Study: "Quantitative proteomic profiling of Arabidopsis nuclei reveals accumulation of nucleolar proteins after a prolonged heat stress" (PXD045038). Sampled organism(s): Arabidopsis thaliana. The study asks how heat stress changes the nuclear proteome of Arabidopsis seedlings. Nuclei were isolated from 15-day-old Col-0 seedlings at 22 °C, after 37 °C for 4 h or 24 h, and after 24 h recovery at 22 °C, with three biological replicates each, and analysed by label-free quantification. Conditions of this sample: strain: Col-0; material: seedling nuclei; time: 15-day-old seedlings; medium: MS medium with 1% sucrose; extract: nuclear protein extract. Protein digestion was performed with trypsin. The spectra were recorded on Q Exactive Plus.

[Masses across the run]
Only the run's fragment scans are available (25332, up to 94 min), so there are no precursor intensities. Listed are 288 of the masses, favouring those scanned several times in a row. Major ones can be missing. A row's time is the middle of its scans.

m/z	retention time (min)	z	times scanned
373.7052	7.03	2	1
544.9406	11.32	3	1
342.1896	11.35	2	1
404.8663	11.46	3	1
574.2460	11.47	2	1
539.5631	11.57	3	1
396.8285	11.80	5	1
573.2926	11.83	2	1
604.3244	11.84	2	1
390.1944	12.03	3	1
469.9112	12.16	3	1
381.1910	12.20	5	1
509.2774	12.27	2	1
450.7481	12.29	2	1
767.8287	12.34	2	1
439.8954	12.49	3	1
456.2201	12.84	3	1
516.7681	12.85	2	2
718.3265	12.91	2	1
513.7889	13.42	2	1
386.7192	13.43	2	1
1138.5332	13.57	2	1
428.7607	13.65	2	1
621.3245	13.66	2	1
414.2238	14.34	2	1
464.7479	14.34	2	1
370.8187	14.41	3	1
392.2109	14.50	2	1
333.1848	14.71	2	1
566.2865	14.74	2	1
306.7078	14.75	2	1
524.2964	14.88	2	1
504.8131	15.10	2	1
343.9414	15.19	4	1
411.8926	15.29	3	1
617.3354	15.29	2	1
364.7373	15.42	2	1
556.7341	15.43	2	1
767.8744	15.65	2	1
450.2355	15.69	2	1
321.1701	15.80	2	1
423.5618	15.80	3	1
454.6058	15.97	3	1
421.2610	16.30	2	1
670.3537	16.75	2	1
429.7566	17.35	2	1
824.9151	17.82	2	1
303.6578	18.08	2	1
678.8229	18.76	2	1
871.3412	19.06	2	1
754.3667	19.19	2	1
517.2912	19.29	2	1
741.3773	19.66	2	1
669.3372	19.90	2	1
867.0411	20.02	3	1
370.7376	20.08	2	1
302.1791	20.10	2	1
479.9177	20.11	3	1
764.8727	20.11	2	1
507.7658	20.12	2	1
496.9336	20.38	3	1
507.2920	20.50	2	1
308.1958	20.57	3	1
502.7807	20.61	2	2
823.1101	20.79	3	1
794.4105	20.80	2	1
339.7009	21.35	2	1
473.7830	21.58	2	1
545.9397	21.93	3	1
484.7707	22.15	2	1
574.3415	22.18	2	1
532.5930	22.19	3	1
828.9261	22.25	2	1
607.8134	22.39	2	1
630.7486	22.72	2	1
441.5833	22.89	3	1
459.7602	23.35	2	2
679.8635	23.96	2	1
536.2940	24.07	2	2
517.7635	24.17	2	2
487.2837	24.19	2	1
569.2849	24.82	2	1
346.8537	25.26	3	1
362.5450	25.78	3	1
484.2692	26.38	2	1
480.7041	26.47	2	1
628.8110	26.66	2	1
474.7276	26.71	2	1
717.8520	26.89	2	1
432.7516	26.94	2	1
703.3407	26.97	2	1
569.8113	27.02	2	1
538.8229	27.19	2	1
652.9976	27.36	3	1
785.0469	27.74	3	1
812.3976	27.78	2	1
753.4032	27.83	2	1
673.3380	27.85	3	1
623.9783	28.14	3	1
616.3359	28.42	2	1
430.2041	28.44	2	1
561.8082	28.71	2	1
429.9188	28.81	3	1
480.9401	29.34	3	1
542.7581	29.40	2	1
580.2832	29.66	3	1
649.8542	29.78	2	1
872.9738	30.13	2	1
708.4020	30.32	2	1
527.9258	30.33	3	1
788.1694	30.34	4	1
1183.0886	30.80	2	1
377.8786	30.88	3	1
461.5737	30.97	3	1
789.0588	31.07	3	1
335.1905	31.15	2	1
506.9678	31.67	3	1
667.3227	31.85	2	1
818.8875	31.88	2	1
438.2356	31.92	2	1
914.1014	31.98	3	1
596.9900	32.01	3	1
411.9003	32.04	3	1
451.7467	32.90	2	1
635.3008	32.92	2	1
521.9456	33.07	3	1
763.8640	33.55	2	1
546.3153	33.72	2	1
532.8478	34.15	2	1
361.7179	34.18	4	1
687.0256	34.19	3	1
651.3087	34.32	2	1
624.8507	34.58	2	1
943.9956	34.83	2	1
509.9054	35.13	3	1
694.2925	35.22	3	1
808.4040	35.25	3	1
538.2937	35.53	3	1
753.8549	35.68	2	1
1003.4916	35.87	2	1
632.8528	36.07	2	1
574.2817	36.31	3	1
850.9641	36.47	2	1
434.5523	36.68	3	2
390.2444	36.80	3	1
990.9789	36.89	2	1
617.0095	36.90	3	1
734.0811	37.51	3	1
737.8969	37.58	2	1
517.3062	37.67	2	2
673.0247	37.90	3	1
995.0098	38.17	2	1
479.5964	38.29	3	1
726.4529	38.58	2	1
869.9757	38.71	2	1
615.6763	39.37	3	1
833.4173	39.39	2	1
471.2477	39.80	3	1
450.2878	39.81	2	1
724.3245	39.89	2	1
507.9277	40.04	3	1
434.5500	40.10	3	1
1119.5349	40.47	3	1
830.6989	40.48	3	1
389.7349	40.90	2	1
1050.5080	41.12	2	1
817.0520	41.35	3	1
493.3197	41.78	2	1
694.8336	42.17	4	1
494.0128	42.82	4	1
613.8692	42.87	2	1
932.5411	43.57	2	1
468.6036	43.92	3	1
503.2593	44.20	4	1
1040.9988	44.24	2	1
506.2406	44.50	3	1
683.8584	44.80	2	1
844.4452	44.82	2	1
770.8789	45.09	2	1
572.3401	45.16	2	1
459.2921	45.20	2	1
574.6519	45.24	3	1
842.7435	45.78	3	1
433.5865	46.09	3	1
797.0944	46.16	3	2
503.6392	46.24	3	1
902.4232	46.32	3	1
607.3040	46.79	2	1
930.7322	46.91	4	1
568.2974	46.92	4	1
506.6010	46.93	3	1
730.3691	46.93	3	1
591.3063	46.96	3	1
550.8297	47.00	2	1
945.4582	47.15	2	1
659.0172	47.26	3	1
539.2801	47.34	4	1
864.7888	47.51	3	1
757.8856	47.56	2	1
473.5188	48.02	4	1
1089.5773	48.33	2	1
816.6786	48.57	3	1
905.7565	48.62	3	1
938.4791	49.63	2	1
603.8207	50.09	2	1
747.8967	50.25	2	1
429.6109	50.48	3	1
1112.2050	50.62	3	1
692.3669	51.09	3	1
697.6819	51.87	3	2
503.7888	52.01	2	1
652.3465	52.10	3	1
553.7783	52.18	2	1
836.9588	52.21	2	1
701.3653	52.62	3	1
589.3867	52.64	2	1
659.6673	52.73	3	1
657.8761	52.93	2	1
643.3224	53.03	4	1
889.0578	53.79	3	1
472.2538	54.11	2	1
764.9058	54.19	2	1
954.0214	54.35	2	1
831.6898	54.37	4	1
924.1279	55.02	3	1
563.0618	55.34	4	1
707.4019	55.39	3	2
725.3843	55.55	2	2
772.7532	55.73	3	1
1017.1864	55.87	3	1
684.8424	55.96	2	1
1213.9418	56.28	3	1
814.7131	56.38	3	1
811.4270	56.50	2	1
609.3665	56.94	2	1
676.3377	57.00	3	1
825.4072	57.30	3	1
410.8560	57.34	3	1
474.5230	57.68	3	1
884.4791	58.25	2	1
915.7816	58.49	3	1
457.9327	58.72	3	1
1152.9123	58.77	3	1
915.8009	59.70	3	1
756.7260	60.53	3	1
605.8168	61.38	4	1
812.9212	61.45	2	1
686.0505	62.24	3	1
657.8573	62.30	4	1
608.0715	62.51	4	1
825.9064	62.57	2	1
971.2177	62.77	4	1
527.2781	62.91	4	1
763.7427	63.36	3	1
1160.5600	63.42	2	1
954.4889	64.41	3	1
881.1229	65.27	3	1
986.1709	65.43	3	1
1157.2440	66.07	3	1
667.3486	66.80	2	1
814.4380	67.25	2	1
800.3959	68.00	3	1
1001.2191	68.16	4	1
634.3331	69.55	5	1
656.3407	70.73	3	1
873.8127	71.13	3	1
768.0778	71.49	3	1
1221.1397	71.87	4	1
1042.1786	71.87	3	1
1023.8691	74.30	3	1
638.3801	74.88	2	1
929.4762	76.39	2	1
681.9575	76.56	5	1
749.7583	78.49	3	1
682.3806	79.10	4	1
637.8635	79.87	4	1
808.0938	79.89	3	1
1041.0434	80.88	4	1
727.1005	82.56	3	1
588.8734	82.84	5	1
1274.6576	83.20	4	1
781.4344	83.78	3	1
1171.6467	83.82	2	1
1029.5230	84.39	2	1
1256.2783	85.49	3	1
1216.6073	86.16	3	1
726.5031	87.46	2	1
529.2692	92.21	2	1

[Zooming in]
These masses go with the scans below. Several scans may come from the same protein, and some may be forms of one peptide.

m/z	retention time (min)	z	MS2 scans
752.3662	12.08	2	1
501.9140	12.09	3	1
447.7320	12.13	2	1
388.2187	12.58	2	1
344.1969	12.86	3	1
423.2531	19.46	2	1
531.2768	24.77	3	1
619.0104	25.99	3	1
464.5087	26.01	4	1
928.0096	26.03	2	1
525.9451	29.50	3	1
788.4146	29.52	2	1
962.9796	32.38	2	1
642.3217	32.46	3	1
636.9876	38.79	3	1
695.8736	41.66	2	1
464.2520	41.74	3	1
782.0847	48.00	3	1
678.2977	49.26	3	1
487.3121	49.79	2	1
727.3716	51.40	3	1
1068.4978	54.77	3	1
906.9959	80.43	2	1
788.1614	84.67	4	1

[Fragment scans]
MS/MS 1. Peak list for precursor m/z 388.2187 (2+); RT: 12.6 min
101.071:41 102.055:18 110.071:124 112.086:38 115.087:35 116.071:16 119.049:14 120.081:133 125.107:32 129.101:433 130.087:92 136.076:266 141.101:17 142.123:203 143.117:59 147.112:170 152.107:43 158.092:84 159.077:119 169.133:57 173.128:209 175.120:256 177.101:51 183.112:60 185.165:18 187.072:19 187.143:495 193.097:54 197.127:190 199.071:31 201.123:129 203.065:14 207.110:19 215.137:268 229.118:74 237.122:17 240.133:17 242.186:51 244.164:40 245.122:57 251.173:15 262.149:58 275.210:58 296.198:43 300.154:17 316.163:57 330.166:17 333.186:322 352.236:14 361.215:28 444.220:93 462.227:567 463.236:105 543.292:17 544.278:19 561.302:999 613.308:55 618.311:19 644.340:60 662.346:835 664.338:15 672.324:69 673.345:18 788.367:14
Interpretation: ITVEASR, 0.99
Marked peaks: 102.055 is imm(E); 112.086 is imm(R-NH3); 158.092 is y1-NH3; 159.077 is int. AS; 173.128 is int. TV-CO; 175.120 is y1; 183.112 is int. TV-H2O; 187.143 is a2; 197.127 is b2-H2O; 201.123 is int. TV; 215.137 is b2; 229.118 is int. VE; 245.122 is y2-NH3; 262.149 is y2; 296.198 is b3-H2O; 300.154 is int. VEA; 316.163 is y3-NH3; 330.166 is int. TVE; 333.186 is y3; 444.220 is y4-H2O; 462.227 is y4; 543.292 is y5-H2O; 544.278 is y5-NH3; 561.302 is y5; 644.340 is y6-H2O; 662.346 is y6

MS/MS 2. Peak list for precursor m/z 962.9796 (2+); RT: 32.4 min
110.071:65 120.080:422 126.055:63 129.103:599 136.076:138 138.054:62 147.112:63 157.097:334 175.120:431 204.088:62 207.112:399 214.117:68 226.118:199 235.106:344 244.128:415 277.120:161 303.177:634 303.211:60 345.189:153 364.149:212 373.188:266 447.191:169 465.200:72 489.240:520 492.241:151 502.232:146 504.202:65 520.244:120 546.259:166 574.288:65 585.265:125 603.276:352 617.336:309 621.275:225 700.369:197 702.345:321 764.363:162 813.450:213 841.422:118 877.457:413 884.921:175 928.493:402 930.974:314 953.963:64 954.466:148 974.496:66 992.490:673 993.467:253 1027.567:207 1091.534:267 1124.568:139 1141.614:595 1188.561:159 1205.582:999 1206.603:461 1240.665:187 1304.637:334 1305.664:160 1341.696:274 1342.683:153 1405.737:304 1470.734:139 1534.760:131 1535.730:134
Interpretation: GVSFETVNVDLM[Oxidation]KGEQR, 0.99
Marked peaks: 120.080 is imm(F); 129.103 is a2; 157.097 is b2; 175.120 is y1; 207.112 is int. SF-CO; 214.117 is int. VN; 226.118 is b3-H2O; 235.106 is int. SF; 244.128 is b3; 277.120 is int. FE; 303.177 is y2; 364.149 is int. SFE; 373.188 is b4-H2O; 465.200 is int. SFET; 489.240 is y4; 492.241 is a5; 502.232 is b5-H2O; 520.244 is b5; 603.276 is b6-H2O; 617.336 is y5; 621.275 is b6; 700.369 is y6-CH4SO; 702.345 is b7-H2O; 764.363 is y6; 841.422 is y14(2+); 877.457 is y7; 884.921 is y15(2+); 930.974 is precursor-CH4SO(2+); 953.963 is precursor-H2O(2+); 954.466 is precursor-NH3(2+); 992.490 is y8; 1091.534 is y9; 1188.561 is y10-NH3; 1205.582 is y10; 1240.665 is y11-CH4SO; 1304.637 is y11; 1405.737 is y12; 1534.760 is y13

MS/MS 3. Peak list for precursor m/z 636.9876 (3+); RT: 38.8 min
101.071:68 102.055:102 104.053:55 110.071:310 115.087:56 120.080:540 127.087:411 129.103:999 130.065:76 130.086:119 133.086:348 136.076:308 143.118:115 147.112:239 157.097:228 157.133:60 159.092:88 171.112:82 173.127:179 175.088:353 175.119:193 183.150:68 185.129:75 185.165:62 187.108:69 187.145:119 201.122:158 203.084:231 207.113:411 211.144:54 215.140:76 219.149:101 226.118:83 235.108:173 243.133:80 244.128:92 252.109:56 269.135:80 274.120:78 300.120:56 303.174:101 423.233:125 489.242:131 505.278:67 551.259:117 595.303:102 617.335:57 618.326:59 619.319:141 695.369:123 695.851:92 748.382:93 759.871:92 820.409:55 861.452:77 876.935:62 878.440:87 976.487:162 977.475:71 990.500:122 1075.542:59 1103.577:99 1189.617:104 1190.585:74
Compared with scan 2, this peptide measures about 16.00 Da lighter. Recurring here: that scan's b2, b3, y1, y2, y4 and y5. Moved by the same mass, divided by the ion's charge: scan 2's y7 to 861.452, y8 to 976.487, y9 to 1075.542, y15(2+) to 876.935.
Interpretation: GVSFETVNVDLMKGEQR, 0.99
Marked peaks: 101.071 is imm(Q); 102.055 is imm(E); 104.053 is imm(M); 120.080 is imm(F); 129.103 is a2; 157.097 is b2; 175.119 is y1; 226.118 is b3-H2O; 244.128 is b3; 303.174 is y2; 489.242 is y4; 595.303 is y10(2+); 617.335 is y5; 695.369 is y12(2+); 748.382 is y6; 759.871 is y13(2+); 861.452 is y7; 876.935 is y15(2+); 976.487 is y8; 1075.542 is y9; 1189.617 is y10

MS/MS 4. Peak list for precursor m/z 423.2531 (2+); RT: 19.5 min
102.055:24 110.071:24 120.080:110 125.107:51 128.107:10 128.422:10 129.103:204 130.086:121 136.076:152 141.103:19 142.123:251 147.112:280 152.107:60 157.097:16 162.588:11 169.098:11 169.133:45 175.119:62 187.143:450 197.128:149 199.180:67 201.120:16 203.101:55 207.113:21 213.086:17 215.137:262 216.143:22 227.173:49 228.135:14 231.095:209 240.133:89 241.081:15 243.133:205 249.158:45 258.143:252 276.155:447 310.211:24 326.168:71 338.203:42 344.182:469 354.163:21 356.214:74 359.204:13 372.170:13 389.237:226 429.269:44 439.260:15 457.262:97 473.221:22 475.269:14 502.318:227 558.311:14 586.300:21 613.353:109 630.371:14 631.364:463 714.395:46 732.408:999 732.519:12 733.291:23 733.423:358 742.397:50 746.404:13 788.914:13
Interpretation: ITELIEK, 0.99
Marked peaks: 102.055 is imm(E); 129.103 is y1-H2O; 130.086 is y1-NH3; 147.112 is y1; 187.143 is a2; 197.128 is b2-H2O; 199.180 is int. LI-CO; 203.101 is int. TE-CO; 213.086 is int. TE-H2O; 215.137 is b2; 227.173 is int. LI; 231.095 is int. TE; 243.133 is int. EL; 258.143 is y2-H2O; 276.155 is y2; 326.168 is b3-H2O; 338.203 is int. ELI-H2O; 344.182 is b3; 356.214 is int. ELI; 389.237 is y3; 429.269 is a4; 457.262 is b4; 502.318 is y4; 613.353 is y5-H2O; 631.364 is y5; 714.395 is y6-H2O; 732.408 is y6

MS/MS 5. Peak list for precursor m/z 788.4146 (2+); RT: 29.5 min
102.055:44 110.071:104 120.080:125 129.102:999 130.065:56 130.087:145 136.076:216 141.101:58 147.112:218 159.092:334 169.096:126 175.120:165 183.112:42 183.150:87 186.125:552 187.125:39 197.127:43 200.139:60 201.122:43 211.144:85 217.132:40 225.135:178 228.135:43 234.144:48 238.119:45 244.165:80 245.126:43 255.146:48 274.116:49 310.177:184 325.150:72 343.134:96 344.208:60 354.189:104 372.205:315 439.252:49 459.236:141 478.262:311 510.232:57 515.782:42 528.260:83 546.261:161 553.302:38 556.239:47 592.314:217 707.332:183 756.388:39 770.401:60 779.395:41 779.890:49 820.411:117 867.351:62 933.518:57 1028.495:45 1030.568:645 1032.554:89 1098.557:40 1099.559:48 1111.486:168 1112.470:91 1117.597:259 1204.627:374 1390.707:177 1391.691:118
Interpretation: GKWSSPLIDNPAYK, 0.99
Marked peaks: 129.102 is y1-H2O; 130.087 is y1-NH3; 136.076 is imm(Y); 147.112 is y1; 159.092 is imm(W); 169.096 is b2-NH3; 183.150 is int. PL-CO; 186.125 is b2; 211.144 is int. PL; 310.177 is y2; 344.208 is a3; 354.189 is b3-H2O; 372.205 is b3; 459.236 is b4; 478.262 is y4; 515.782 is y9(2+); 528.260 is b5-H2O; 546.261 is b5; 553.302 is int. PLIDN; 592.314 is y5; 707.332 is y6; 779.395 is precursor-H2O(2+); 779.890 is precursor-NH3(2+); 820.411 is y7; 933.518 is y8; 1030.568 is y9; 1098.557 is b10; 1099.559 is y10-H2O; 1117.597 is y10; 1204.627 is y11; 1390.707 is y12

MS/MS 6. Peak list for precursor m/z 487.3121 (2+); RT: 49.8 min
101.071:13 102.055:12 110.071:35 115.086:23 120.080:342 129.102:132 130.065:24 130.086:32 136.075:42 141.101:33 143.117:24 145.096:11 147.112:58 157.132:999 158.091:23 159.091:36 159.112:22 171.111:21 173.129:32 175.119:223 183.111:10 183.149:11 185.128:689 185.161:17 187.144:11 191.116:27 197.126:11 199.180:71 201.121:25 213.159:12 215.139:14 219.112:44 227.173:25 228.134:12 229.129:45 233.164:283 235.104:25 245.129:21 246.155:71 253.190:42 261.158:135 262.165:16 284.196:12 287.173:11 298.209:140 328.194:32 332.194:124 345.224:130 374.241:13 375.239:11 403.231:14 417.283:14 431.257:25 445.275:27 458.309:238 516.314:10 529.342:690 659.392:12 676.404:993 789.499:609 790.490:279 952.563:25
Interpretation: AIIFALVAR, 0.99
Marked peaks: 120.080 is imm(F); 143.117 is int. VA-CO; 157.132 is a2; 158.091 is y1-NH3; 171.111 is int. VA; 175.119 is y1; 185.128 is b2; 191.116 is int. FA-CO; 199.180 is int. II-CO; 213.159 is int. LV; 219.112 is int. FA; 227.173 is int. II; 229.129 is y2-NH3; 233.164 is int. IF-CO; 246.155 is y2; 261.158 is int. IF; 284.196 is int. ALV; 298.209 is b3; 328.194 is y3-NH3; 332.194 is int. IFA; 345.224 is y3; 374.241 is int. IIF; 417.283 is a4; 445.275 is b4; 458.309 is y4; 516.314 is b5; 529.342 is y5; 659.392 is y6-NH3; 676.404 is y6; 789.499 is y7

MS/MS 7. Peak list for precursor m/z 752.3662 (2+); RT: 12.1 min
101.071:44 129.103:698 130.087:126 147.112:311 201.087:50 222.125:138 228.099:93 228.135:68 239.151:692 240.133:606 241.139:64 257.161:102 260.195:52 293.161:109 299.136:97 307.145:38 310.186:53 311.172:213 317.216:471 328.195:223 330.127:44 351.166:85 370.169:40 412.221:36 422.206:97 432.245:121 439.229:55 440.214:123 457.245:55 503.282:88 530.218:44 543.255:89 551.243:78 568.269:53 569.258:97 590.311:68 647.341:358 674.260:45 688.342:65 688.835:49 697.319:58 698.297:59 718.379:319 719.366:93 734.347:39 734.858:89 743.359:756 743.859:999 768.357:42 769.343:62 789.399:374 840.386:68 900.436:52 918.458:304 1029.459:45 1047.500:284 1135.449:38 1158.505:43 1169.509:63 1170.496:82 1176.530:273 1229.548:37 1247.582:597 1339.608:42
Interpretation: QKAEEEAAGSADGLK, 0.99
Marked peaks: 101.071 is a1; 129.103 is y1-H2O; 130.087 is y1-NH3; 147.112 is y1; 201.087 is int. AE; 239.151 is b2-H2O; 240.133 is b2-NH3; 257.161 is b2; 260.195 is y2; 310.186 is b3-H2O; 311.172 is b3-NH3; 317.216 is y3; 328.195 is b3; 432.245 is y4; 439.229 is b4-H2O; 440.214 is b4-NH3; 457.245 is b4; 503.282 is y5; 568.269 is b5-H2O; 569.258 is b5-NH3; 590.311 is y6; 647.341 is y7; 688.342 is y14(2+); 697.319 is b6-H2O; 698.297 is b6-NH3; 718.379 is y8; 743.359 is precursor-H2O(2+); 743.859 is precursor-NH3(2+); 768.357 is b7-H2O; 769.343 is b7-NH3; 789.399 is y9; 840.386 is b8-NH3; 900.436 is y10-H2O; 918.458 is y10; 1047.500 is y11; 1158.505 is y12-H2O; 1169.509 is b12-H2O; 1170.496 is b12-NH3; 1176.530 is y12; 1229.548 is y13-H2O; 1247.582 is y13; 1339.608 is b14-H2O

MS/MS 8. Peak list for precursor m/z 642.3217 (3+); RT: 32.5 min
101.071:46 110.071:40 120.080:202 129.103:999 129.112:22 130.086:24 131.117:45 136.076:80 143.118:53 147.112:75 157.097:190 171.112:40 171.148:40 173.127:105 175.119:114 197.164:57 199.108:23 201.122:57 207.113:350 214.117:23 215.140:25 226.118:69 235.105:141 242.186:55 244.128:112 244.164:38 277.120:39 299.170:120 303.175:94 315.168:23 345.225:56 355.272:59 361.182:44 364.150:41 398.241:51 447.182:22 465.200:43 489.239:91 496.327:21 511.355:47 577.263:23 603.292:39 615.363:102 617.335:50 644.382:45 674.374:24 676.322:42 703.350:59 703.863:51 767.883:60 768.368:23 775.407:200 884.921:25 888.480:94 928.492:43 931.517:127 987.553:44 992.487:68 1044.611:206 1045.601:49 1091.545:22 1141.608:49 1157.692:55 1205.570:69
Same neutral mass as scan 2, in a different charge state and at about the same time. Recurring here: that scan's y1, y2, y4, y5, y8, y9, y10 and y15(2+).
Interpretation: GVSFETVNVDLM[Oxidation]KGEQR, 0.99
Marked peaks: 101.071 is imm(Q); 120.080 is imm(F); 129.103 is a2; 129.112 is imm(R); 157.097 is b2; 173.127 is int. TV-CO; 175.119 is y1; 201.122 is int. TV; 207.113 is int. SF-CO; 214.117 is int. VN; 226.118 is b3-H2O; 235.105 is int. SF; 244.128 is b3; 303.175 is y2; 364.150 is int. SFE; 489.239 is y4; 603.292 is y10(2+); 617.335 is y5; 703.350 is y12(2+); 767.883 is y13(2+); 884.921 is y15(2+); 992.487 is y8; 1091.545 is y9; 1205.570 is y10

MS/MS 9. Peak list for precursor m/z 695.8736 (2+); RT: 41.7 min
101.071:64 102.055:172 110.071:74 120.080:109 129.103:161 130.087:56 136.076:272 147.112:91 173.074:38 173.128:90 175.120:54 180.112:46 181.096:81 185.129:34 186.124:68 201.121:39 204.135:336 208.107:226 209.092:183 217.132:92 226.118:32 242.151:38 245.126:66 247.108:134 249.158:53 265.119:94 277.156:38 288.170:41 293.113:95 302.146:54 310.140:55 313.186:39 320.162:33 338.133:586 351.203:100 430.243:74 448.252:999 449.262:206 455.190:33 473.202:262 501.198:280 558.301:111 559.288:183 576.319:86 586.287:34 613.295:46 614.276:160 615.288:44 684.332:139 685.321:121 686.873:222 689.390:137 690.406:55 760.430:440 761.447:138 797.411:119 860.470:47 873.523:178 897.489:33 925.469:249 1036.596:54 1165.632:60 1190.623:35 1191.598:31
Interpretation: QPEYLAIQPFGK, 0.99
Marked peaks: 101.071 is a1; 102.055 is imm(E); 120.080 is imm(F); 129.103 is y1-H2O; 130.087 is y1-NH3; 136.076 is imm(Y); 147.112 is y1; 185.129 is int. LA; 186.124 is y2-H2O; 204.135 is y2; 208.107 is b2-H2O; 209.092 is b2-NH3; 226.118 is b2; 242.151 is int. IQ; 249.158 is int. YL-CO; 265.119 is int. EY-CO; 277.156 is int. YL; 293.113 is int. EY; 313.186 is int. AIQ; 338.133 is b3-NH3; 351.203 is y3; 430.243 is y4-H2O; 448.252 is y4; 501.198 is b4-NH3; 559.288 is y5-NH3; 576.319 is y5; 613.295 is b5-H2O; 614.276 is b5-NH3; 684.332 is b6-H2O; 685.321 is b6-NH3; 686.873 is precursor-H2O(2+); 689.390 is y6; 760.430 is y7; 797.411 is b7-H2O; 873.523 is y8; 925.469 is b8-H2O; 1036.596 is y9; 1165.632 is y10

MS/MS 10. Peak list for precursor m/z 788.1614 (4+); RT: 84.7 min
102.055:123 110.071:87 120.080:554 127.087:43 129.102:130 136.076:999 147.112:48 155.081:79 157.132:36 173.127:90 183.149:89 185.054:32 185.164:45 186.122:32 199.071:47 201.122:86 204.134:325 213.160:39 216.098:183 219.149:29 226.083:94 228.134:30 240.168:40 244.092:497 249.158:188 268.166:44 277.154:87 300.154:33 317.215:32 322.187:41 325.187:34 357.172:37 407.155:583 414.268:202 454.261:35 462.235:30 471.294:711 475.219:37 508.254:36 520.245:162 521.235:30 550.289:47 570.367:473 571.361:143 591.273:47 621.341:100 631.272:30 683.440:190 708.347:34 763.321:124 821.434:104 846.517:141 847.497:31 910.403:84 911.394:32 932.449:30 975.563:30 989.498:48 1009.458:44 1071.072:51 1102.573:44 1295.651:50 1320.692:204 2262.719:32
Interpretation: NEYLAGDFVSLADLAHLPFTEYLVGPIGK, 0.99
Marked peaks: 102.055 is imm(E); 110.071 is imm(H); 120.080 is imm(F); 127.087 is int. GP-CO; 129.102 is y1-H2O; 136.076 is imm(Y); 147.112 is y1; 155.081 is int. GP; 173.127 is int. SL-CO; 185.164 is int. LV-CO; 186.122 is y2-H2O; 201.122 is int. SL; 204.134 is y2; 213.160 is int. LV; 216.098 is a2; 226.083 is b2-H2O; 244.092 is b2; 249.158 is int. YL-CO; 268.166 is int. GPI; 277.154 is int. YL; 300.154 is int. LAD; 317.215 is y3; 322.187 is int. LAH; 325.187 is int. GPIG; 407.155 is b3; 414.268 is y4; 454.261 is y5-NH3; 471.294 is y5; 475.219 is int. PFTE; 520.245 is b4; 570.367 is y6; 591.273 is b5; 631.272 is b6-NH3; 683.440 is y7; 763.321 is b7; 846.517 is y8; 910.403 is b8; 975.563 is y9; 1009.458 is b9; 1071.072 is y20(2+)

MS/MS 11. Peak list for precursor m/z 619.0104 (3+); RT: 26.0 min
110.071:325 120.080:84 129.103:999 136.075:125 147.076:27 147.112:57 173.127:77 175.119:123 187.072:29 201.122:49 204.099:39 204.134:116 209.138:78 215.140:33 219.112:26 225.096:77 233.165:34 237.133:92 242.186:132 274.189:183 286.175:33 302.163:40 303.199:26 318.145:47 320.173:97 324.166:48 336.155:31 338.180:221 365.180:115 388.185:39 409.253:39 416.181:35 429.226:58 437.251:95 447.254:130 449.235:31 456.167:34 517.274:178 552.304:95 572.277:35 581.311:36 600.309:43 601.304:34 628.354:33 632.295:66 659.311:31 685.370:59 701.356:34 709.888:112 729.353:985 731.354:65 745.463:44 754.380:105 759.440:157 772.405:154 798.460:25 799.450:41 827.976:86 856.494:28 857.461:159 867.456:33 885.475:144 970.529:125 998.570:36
Interpretation: LSHVYTAILKPDNEVR, 0.99
Marked peaks: 110.071 is imm(H); 136.075 is imm(Y); 173.127 is a2; 175.119 is y1; 201.122 is b2; 209.138 is int. HV-CO; 225.096 is int. SH; 237.133 is int. HV; 242.186 is int. LK; 274.189 is y2; 286.175 is int. TAI; 318.145 is int. YTA-H2O; 320.173 is b3-H2O; 324.166 is int. SHV; 336.155 is int. YTA; 338.180 is b3; 365.180 is y6(2+); 409.253 is a4; 429.226 is y7(2+); 437.251 is b4; 517.274 is y4; 552.304 is y14(3+); 581.311 is y15(3+); 600.309 is b5; 628.354 is y11(2+); 632.295 is y5; 701.356 is b6; 709.888 is y12(2+); 729.353 is y6; 754.380 is b7-H2O; 772.405 is b7; 857.461 is y7; 867.456 is b8-H2O; 885.475 is b8; 970.529 is y8; 998.570 is b9

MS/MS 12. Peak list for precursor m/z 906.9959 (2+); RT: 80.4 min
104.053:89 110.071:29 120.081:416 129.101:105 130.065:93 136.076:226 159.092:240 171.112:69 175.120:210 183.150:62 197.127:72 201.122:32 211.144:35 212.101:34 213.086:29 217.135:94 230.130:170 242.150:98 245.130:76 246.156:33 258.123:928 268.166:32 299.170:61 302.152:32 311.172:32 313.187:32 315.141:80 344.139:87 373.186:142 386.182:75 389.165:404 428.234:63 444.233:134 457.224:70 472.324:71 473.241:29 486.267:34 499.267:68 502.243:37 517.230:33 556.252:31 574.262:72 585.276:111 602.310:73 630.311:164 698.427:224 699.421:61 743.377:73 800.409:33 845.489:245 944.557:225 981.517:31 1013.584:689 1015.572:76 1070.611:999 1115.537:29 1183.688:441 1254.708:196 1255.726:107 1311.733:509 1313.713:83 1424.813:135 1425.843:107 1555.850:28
Interpretation: no confident match

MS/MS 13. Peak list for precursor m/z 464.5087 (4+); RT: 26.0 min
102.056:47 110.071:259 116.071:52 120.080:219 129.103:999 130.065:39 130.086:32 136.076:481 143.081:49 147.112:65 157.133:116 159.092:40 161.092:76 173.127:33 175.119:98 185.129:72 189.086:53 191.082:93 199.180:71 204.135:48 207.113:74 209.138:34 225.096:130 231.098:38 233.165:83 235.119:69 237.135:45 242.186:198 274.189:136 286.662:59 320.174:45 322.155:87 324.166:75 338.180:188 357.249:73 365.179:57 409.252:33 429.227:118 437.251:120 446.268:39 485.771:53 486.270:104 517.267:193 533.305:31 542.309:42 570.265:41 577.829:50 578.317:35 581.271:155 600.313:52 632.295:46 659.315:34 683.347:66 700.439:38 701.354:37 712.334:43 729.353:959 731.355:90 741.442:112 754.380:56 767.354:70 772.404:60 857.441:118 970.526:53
The same neutral mass as scan 11, at another charge and at about the same time. Recurring here: scan 11's y1, y2, y4, y5, y6, y6(2+), y7(2+) and y8.
Interpretation: LSHVYTAILKPDNEVR, 0.99
Marked peaks: 102.056 is imm(E); 110.071 is imm(H); 136.076 is imm(Y); 157.133 is int. AI-CO; 173.127 is a2; 175.119 is y1; 185.129 is int. AI; 209.138 is int. HV-CO; 225.096 is int. SH; 237.135 is int. HV; 242.186 is int. LK; 274.189 is y2; 320.174 is b3-H2O; 324.166 is int. SHV; 338.180 is b3; 365.179 is y6(2+); 409.252 is a4; 429.227 is y7(2+); 437.251 is b4; 485.771 is y8(2+); 517.267 is y4; 533.305 is y9-H2O(2+); 542.309 is y9(2+); 577.829 is y10(2+); 600.313 is b5; 632.295 is y5; 683.347 is b6-H2O; 701.354 is b6; 712.334 is y6-NH3; 729.353 is y6; 754.380 is b7-H2O; 772.404 is b7; 857.441 is y7; 970.526 is y8

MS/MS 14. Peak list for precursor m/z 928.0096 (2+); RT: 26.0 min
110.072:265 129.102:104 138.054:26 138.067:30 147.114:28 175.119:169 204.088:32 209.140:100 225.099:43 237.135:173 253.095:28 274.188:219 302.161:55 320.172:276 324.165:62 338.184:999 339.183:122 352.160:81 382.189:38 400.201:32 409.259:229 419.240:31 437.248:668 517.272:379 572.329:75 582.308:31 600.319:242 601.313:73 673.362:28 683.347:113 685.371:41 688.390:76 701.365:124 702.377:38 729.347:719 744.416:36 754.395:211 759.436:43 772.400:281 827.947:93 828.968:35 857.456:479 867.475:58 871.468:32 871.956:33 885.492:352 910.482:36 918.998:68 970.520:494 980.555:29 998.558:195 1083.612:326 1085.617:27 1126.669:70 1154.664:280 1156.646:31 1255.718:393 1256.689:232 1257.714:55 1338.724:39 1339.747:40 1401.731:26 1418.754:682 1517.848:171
Same neutral mass as scan 13, in a different charge state and at about the same time. Shared peaks include that scan's b6, b7, y1, y2, y4, y6, y7 and y8.
Interpretation: LSHVYTAILKPDNEVR, 0.99
Marked peaks: 110.072 is imm(H); 175.119 is y1; 209.140 is int. HV-CO; 225.099 is int. SH; 237.135 is int. HV; 274.188 is y2; 320.172 is b3-H2O; 324.165 is int. SHV; 338.184 is b3; 400.201 is int. HVY; 409.259 is a4; 419.240 is b4-H2O; 437.248 is b4; 517.272 is y4; 582.308 is b5-H2O; 600.319 is b5; 683.347 is b6-H2O; 701.365 is b6; 729.347 is y6; 754.395 is b7-H2O; 772.400 is b7; 827.947 is y14(2+); 857.456 is y7; 867.475 is b8-H2O; 871.468 is y15(2+); 885.492 is b8; 918.998 is precursor-H2O(2+); 970.520 is y8; 980.555 is b9-H2O; 998.558 is b9; 1083.612 is y9; 1126.669 is b10; 1154.664 is y10; 1255.718 is y11; 1338.724 is b12; 1401.731 is y12-NH3; 1418.754 is y12; 1517.848 is y13

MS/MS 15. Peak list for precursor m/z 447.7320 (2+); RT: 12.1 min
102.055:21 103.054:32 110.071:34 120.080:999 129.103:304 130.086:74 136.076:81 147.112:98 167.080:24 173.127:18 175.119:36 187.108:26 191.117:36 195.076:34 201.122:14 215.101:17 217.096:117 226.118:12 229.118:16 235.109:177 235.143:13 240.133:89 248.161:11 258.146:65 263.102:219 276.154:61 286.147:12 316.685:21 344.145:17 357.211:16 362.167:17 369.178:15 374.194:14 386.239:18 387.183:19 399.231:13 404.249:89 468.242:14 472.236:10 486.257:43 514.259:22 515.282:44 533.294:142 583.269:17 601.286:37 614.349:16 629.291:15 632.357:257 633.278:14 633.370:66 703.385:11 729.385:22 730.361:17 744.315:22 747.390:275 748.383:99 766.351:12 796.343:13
Interpretation: FDVEKEK, 0.99
Marked peaks: 102.055 is imm(E); 120.080 is imm(F); 129.103 is y1-H2O; 130.086 is y1-NH3; 147.112 is y1; 187.108 is int. DV-CO; 201.122 is int. VE-CO; 215.101 is int. DV; 229.118 is int. VE; 235.109 is a2; 258.146 is y2-H2O; 263.102 is b2; 276.154 is y2; 316.685 is y5(2+); 344.145 is int. DVE; 357.211 is int. VEK; 362.167 is b3; 369.178 is int. EKE-H2O; 374.194 is y6(2+); 386.239 is y3-H2O; 387.183 is int. EKE; 404.249 is y3; 472.236 is int. DVEK; 486.257 is int. VEKE; 515.282 is y4-H2O; 533.294 is y4; 614.349 is y5-H2O; 632.357 is y5; 729.385 is y6-H2O; 730.361 is y6-NH3; 747.390 is y6

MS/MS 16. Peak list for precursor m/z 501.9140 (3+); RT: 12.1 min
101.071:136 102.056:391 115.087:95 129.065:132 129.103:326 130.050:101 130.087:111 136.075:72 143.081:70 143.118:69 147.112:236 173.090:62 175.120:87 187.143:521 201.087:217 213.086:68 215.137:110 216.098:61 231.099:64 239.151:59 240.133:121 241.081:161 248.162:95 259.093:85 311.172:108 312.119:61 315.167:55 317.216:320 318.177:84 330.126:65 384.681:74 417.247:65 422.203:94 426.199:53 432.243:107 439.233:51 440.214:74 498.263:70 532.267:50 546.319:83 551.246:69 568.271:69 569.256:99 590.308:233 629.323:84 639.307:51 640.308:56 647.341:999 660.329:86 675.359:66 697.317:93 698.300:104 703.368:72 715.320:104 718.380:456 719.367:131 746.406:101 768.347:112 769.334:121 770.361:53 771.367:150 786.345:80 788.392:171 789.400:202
The same neutral mass as scan 7, in a different charge state and at about the same time. Recurring here: that scan's y1, y3, y4, y6, y7, y8 and y9.
Interpretation: QKAEEEAAGSADGLK, 0.99
Marked peaks: 101.071 is a1; 102.056 is imm(E); 115.087 is int. AA-CO; 129.065 is int. AG; 129.103 is y1-H2O; 130.087 is y1-NH3; 143.081 is int. AA; 147.112 is y1; 173.090 is int. AE-CO; 201.087 is int. AE; 216.098 is int. AGS; 239.151 is b2-H2O; 240.133 is b2-NH3; 241.081 is int. EE-H2O; 259.093 is int. EE; 311.172 is b3-NH3; 312.119 is int. AEE-H2O; 315.167 is y7-H2O(2+); 317.216 is y3; 330.126 is int. AEE; 384.681 is b7-H2O(2+); 432.243 is y4; 439.233 is b4-H2O; 440.214 is b4-NH3; 568.271 is b5-H2O; 569.256 is b5-NH3; 590.308 is y6; 629.323 is y7-H2O; 647.341 is y7; 697.317 is b6-H2O; 698.300 is b6-NH3; 715.320 is b6; 718.380 is y8; 768.347 is b7-H2O; 769.334 is b7-NH3; 786.345 is b7; 789.400 is y9

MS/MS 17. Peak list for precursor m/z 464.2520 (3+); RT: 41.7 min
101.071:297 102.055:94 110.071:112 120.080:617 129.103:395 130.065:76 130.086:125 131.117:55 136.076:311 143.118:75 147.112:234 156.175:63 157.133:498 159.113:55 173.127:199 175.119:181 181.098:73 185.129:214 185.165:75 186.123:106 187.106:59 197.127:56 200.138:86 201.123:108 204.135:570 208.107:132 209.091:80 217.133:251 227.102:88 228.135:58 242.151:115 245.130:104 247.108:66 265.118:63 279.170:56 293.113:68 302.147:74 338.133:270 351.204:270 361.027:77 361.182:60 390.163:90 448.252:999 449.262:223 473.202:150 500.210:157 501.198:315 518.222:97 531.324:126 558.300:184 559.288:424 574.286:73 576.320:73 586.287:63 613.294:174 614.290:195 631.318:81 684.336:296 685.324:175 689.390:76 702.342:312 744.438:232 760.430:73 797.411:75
The same neutral mass as scan 9, in a different charge state and at about the same time. Recurring here: that scan's y1, y2, y3, y4, y5, y6 and y7.
Interpretation: QPEYLAIQPFGK, 0.99
Marked peaks: 101.071 is a1; 102.055 is imm(E); 120.080 is imm(F); 129.103 is y1-H2O; 130.086 is y1-NH3; 136.076 is imm(Y); 147.112 is y1; 157.133 is int. LA-CO; 185.129 is int. LA; 186.123 is y2-H2O; 187.106 is y2-NH3; 204.135 is y2; 208.107 is b2-H2O; 209.091 is b2-NH3; 217.133 is int. PF-CO; 227.102 is int. PE; 242.151 is int. IQ; 245.130 is int. PF; 265.118 is int. EY-CO; 293.113 is int. EY; 302.147 is int. PFG; 338.133 is b3-NH3; 351.204 is y3; 390.163 is int. PEY; 448.252 is y4; 500.210 is b4-H2O; 501.198 is b4-NH3; 518.222 is b4; 559.288 is y5-NH3; 574.286 is int. PEYLA; 576.320 is y5; 613.294 is b5-H2O; 614.290 is b5-NH3; 631.318 is b5; 684.336 is b6-H2O; 685.324 is b6-NH3; 689.390 is y6; 702.342 is b6; 760.430 is y7; 797.411 is b7-H2O

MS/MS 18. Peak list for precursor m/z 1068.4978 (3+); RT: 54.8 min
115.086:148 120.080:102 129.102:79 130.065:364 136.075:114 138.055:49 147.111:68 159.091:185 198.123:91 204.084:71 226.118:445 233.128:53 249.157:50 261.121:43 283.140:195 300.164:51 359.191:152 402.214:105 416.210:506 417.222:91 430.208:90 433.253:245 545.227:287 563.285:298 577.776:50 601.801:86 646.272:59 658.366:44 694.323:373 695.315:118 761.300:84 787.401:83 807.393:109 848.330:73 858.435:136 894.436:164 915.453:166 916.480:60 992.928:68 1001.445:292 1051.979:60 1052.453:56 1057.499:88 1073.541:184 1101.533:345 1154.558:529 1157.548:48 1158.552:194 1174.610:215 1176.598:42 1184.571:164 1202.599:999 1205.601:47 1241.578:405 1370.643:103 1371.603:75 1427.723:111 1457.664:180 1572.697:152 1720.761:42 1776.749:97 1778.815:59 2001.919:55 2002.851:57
Interpretation: YLRPQEAGWTPQGFDSESPYSIMFGPDK, 0.99
Marked peaks: 120.080 is imm(F); 129.102 is y1-H2O; 136.075 is imm(Y); 147.111 is y1; 159.091 is imm(W); 198.123 is int. PQ-CO; 226.118 is int. PQ; 233.128 is int. PY-CO; 249.157 is a2; 261.121 is int. PY; 283.140 is int. PQG; 359.191 is y3; 416.210 is y4; 430.208 is int. PQGF; 433.253 is b3; 563.285 is y5; 577.776 is y10(2+); 601.801 is b10(2+); 658.366 is b5; 694.323 is y6; 787.401 is b6; 807.393 is y7; 858.435 is b7; 894.436 is y8; 915.453 is b8; 992.928 is y18-NH3(2+); 1001.445 is y18(2+); 1051.979 is y19(2+); 1057.499 is y9; 1101.533 is b9; 1154.558 is y10; 1184.571 is b10-H2O; 1202.599 is b10; 1241.578 is y11; 1370.643 is y12; 1427.723 is b12; 1457.664 is y13; 1572.697 is y14; 1776.749 is y16; 2001.919 is y18

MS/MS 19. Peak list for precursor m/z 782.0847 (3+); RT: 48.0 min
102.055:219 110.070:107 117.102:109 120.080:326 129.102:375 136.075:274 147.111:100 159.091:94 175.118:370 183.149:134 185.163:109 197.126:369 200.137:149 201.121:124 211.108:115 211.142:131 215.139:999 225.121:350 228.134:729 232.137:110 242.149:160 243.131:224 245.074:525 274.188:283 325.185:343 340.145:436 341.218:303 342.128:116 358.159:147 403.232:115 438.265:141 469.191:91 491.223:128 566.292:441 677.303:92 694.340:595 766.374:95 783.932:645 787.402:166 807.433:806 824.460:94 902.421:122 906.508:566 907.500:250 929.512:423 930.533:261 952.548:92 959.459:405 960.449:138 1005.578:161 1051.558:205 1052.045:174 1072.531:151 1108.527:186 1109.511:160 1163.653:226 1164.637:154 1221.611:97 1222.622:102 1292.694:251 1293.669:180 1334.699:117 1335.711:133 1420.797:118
Interpretation: ELDEPLNLKEGTVVLQYEVR, 0.99
Marked peaks: 102.055 is a1; 136.075 is imm(Y); 175.118 is y1; 183.149 is int. PL-CO; 200.137 is int. LN-CO; 201.121 is int. TV; 211.142 is int. PL; 215.139 is a2; 225.121 is b2-H2O; 228.134 is int. LN; 242.149 is int. LQ; 243.131 is b2; 274.188 is y2; 325.185 is int. PLN; 340.145 is b3-H2O; 341.218 is int. LNL; 342.128 is int. DEP; 358.159 is b3; 403.232 is y3; 469.191 is b4-H2O; 566.292 is y4; 694.340 is y5; 807.433 is y6; 824.460 is y14(2+); 906.508 is y7; 929.512 is y16(2+); 1005.578 is y8; 1051.558 is y18(2+); 1163.653 is y10; 1221.611 is b11-NH3; 1222.622 is b11-NH3 iso1; 1292.694 is y11; 1420.797 is y12

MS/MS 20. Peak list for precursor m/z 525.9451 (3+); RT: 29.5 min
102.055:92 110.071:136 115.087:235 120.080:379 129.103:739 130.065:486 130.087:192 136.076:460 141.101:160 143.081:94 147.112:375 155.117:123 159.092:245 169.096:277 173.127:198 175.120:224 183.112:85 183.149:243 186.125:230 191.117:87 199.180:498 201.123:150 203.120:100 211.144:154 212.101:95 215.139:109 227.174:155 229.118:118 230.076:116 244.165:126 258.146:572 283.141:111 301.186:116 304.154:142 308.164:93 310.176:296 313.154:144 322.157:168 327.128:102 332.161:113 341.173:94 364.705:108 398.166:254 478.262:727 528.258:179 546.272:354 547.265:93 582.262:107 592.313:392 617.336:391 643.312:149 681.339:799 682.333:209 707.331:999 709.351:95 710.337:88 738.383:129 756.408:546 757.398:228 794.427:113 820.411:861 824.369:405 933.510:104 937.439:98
The same neutral mass as scan 5, in a different charge state and at about the same time. The peaks in common include that scan's b5, y1, y2, y4, y5, y6, y7 and y8.
Interpretation: GKWSSPLIDNPAYK, 0.99
Marked peaks: 129.103 is y1-H2O; 130.087 is y1-NH3; 136.076 is imm(Y); 147.112 is y1; 159.092 is imm(W); 169.096 is b2-NH3; 183.149 is int. PL-CO; 186.125 is b2; 199.180 is int. LI-CO; 201.123 is int. ID-CO; 211.144 is int. PL; 212.101 is int. NP; 227.174 is int. LI; 229.118 is int. ID; 230.076 is int. DN; 283.141 is int. NPA; 310.176 is y2; 313.154 is b6-H2O(2+); 322.157 is b6(2+); 327.128 is int. DNP; 332.161 is int. PAY; 398.166 is int. DNPA; 478.262 is y4; 528.258 is b5-H2O; 546.272 is b5; 592.313 is y5; 643.312 is b6; 707.331 is y6; 738.383 is b7-H2O; 756.408 is b7; 820.411 is y7; 933.510 is y8

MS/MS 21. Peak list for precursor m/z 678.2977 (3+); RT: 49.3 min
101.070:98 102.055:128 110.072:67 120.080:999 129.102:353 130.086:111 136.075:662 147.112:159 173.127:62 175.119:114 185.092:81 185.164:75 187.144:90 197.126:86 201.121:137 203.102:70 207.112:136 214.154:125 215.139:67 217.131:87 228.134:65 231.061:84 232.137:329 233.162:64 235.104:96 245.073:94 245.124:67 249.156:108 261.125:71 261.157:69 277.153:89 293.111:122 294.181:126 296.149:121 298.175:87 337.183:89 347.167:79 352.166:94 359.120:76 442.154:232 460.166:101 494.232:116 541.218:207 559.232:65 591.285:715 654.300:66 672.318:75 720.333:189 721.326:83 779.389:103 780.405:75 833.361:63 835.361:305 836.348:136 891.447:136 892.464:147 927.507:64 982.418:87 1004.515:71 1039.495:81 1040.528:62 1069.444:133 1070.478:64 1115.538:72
Interpretation: DDQTVLYESFDEPFDGR, 0.99
Marked peaks: 101.070 is imm(Q); 102.055 is imm(E); 120.080 is imm(F); 136.075 is imm(Y); 173.127 is int. TV-CO; 175.119 is y1; 201.121 is int. TV; 231.061 is b2; 232.137 is y2; 277.153 is int. LY; 293.111 is int. YE; 296.149 is y5(2+); 347.167 is y3; 359.120 is b3; 442.154 is b4-H2O; 460.166 is b4; 494.232 is y4; 541.218 is b5-H2O; 559.232 is b5; 591.285 is y5; 654.300 is b6-H2O; 672.318 is b6; 720.333 is y6; 835.361 is y7; 982.418 is y8; 1069.444 is y9

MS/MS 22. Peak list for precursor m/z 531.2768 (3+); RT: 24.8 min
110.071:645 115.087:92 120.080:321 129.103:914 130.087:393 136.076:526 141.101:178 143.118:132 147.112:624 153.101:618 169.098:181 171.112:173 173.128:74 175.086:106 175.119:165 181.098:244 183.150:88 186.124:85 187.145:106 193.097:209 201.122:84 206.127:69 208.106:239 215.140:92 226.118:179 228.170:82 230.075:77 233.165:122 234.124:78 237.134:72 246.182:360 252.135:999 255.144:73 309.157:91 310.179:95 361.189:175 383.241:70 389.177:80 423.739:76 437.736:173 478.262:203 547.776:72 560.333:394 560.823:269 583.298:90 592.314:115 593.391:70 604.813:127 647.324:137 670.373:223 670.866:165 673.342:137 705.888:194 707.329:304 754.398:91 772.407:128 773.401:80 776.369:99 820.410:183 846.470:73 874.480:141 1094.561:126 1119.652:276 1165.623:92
Relative to scan 5, the neutral mass is about 15.99 Da heavier. The peaks in common include that scan's b2, y1, y2, y4, y5, y6 and y7.
Interpretation: GKW[Oxidation]SSPLIDNPAYK, 0.65; or none of these, 0.35
Marked peaks: 129.103 is y1-H2O; 130.087 is y1-NH3; 136.076 is imm(Y); 147.112 is y1; 169.098 is b2-NH3; 186.124 is b2; 310.179 is y2; 478.262 is y4; 592.314 is y5; 707.329 is y6; 754.398 is b7-H2O; 772.407 is b7; 820.410 is y7

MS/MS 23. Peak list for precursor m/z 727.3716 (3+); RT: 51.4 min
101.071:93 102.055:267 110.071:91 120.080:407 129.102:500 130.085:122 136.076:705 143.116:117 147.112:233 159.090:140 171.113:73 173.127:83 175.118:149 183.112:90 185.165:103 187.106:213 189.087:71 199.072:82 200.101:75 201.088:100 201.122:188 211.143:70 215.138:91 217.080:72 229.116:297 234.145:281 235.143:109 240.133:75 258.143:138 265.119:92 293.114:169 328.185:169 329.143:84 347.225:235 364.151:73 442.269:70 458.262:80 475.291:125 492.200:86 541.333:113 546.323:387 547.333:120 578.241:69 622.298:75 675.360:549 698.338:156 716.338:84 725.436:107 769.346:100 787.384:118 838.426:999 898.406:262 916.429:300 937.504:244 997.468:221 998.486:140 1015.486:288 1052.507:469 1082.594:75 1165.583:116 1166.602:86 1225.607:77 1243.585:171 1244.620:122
Interpretation: ESEEKLAEVLDVYEAQLSK, 0.99
Marked peaks: 101.071 is imm(Q); 102.055 is a1; 129.102 is y1-H2O; 130.085 is y1-NH3; 136.076 is imm(Y); 147.112 is y1; 173.127 is int. LS-CO; 183.112 is int. LS-H2O; 189.087 is a2; 199.072 is b2-H2O; 200.101 is int. AQ; 201.088 is int. AE; 201.122 is int. LS; 217.080 is b2; 229.116 is int. EV; 234.145 is y2; 240.133 is int. EK-H2O; 258.143 is int. EK; 328.185 is int. VLD; 329.143 is int. EAQ; 347.225 is y3; 364.151 is int. YEA; 458.262 is y4-NH3; 475.291 is y4; 546.323 is y5; 622.298 is b11(2+); 675.360 is y6; 698.338 is b6-H2O; 716.338 is b6; 787.384 is b7; 838.426 is y7; 898.406 is b8-H2O; 916.429 is b8; 937.504 is y8; 997.468 is b9-H2O; 998.486 is b9-NH3; 1015.486 is b9; 1052.507 is y9; 1165.583 is y10; 1225.607 is b11-H2O; 1243.585 is b11

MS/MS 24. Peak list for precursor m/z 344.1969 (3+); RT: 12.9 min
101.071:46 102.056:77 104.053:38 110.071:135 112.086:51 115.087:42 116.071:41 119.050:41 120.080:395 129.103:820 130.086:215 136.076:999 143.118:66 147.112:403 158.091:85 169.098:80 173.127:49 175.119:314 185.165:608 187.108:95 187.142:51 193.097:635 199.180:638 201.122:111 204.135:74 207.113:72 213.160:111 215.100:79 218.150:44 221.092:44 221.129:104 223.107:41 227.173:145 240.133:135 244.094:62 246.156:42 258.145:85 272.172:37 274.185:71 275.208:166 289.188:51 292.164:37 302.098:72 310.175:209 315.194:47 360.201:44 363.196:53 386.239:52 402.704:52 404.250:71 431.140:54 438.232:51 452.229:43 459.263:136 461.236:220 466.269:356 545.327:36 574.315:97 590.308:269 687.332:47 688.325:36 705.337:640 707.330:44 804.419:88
Interpretation: ILVDGEEKK, 0.99
Marked peaks: 102.056 is imm(E); 129.103 is y1-H2O; 130.086 is y1-NH3; 147.112 is y1; 199.180 is a2; 227.173 is b2; 258.145 is y4-H2O(2+); 275.208 is y2; 302.098 is int. DGE; 386.239 is y3-H2O; 402.704 is y7(2+); 404.250 is y3; 431.140 is int. DGEE; 590.308 is y5; 687.332 is y6-H2O; 688.325 is y6-NH3; 705.337 is y6; 804.419 is y7

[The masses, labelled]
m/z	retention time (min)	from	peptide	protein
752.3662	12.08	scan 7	QKAEEEAAGSADGLK	CNX1
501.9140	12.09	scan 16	QKAEEEAAGSADGLK	CNX1
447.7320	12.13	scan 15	FDVEKEK	CNX1 (or a close relative)
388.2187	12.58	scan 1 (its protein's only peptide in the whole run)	ITVEASR	RS2Z32 (rests on one peptide)
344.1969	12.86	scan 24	ILVDGEEKK	CNX1 (or a close relative)
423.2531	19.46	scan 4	ITELIEK	CNX1 (or a close relative)
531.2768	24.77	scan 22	GKW[Oxidation]SSPLIDNPAYK (uncertain)	CNX1 (or a close relative), if the peptide is right
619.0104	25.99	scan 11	LSHVYTAILKPDNEVR	CNX1
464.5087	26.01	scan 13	LSHVYTAILKPDNEVR	CNX1
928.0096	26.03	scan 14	LSHVYTAILKPDNEVR	CNX1
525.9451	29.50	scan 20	GKWSSPLIDNPAYK	CNX1 (or a close relative)
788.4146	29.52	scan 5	GKWSSPLIDNPAYK	CNX1 (or a close relative)
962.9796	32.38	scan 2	GVSFETVNVDLM[Oxidation]KGEQR	GSTF10
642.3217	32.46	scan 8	GVSFETVNVDLM[Oxidation]KGEQR	GSTF10
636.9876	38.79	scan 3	GVSFETVNVDLMKGEQR	GSTF10
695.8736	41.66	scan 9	QPEYLAIQPFGK	GSTF10
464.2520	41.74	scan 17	QPEYLAIQPFGK	GSTF10
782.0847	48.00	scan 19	ELDEPLNLKEGTVVLQYEVR	CNX1
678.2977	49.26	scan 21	DDQTVLYESFDEPFDGR	CNX1
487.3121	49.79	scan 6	AIIFALVAR	VAMP713
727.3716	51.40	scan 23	ESEEKLAEVLDVYEAQLSK	GSTF10
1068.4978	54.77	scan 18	YLRPQEAGWTPQGFDSESPYSIMFGPDK	CNX1
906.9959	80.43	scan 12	unassigned	-
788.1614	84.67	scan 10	NEYLAGDFVSLADLAHLPFTEYLVGPIGK	GSTF10

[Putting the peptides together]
- Scans 2, 3, 8, 9, 10, 17 and 23: 4 peptides of Glutathione S-transferase F10 (GSTF10, P42761). These scans cover residues 24-52 and 134-181 of its 215 residues.
- Scans 4, 5, 7, 11, 13, 14, 15, 16, 18, 19, 20, 21 and 24: 9 peptides of Calnexin homolog 1 (CNX1, P29402). These scans cover residues 26-42, 82-101, 115-142, 179-203, 328-341, 405-426 and 452-458 of its 530 residues. 4 of the peptides could also come from a close relative. Scan 22 may belong here too.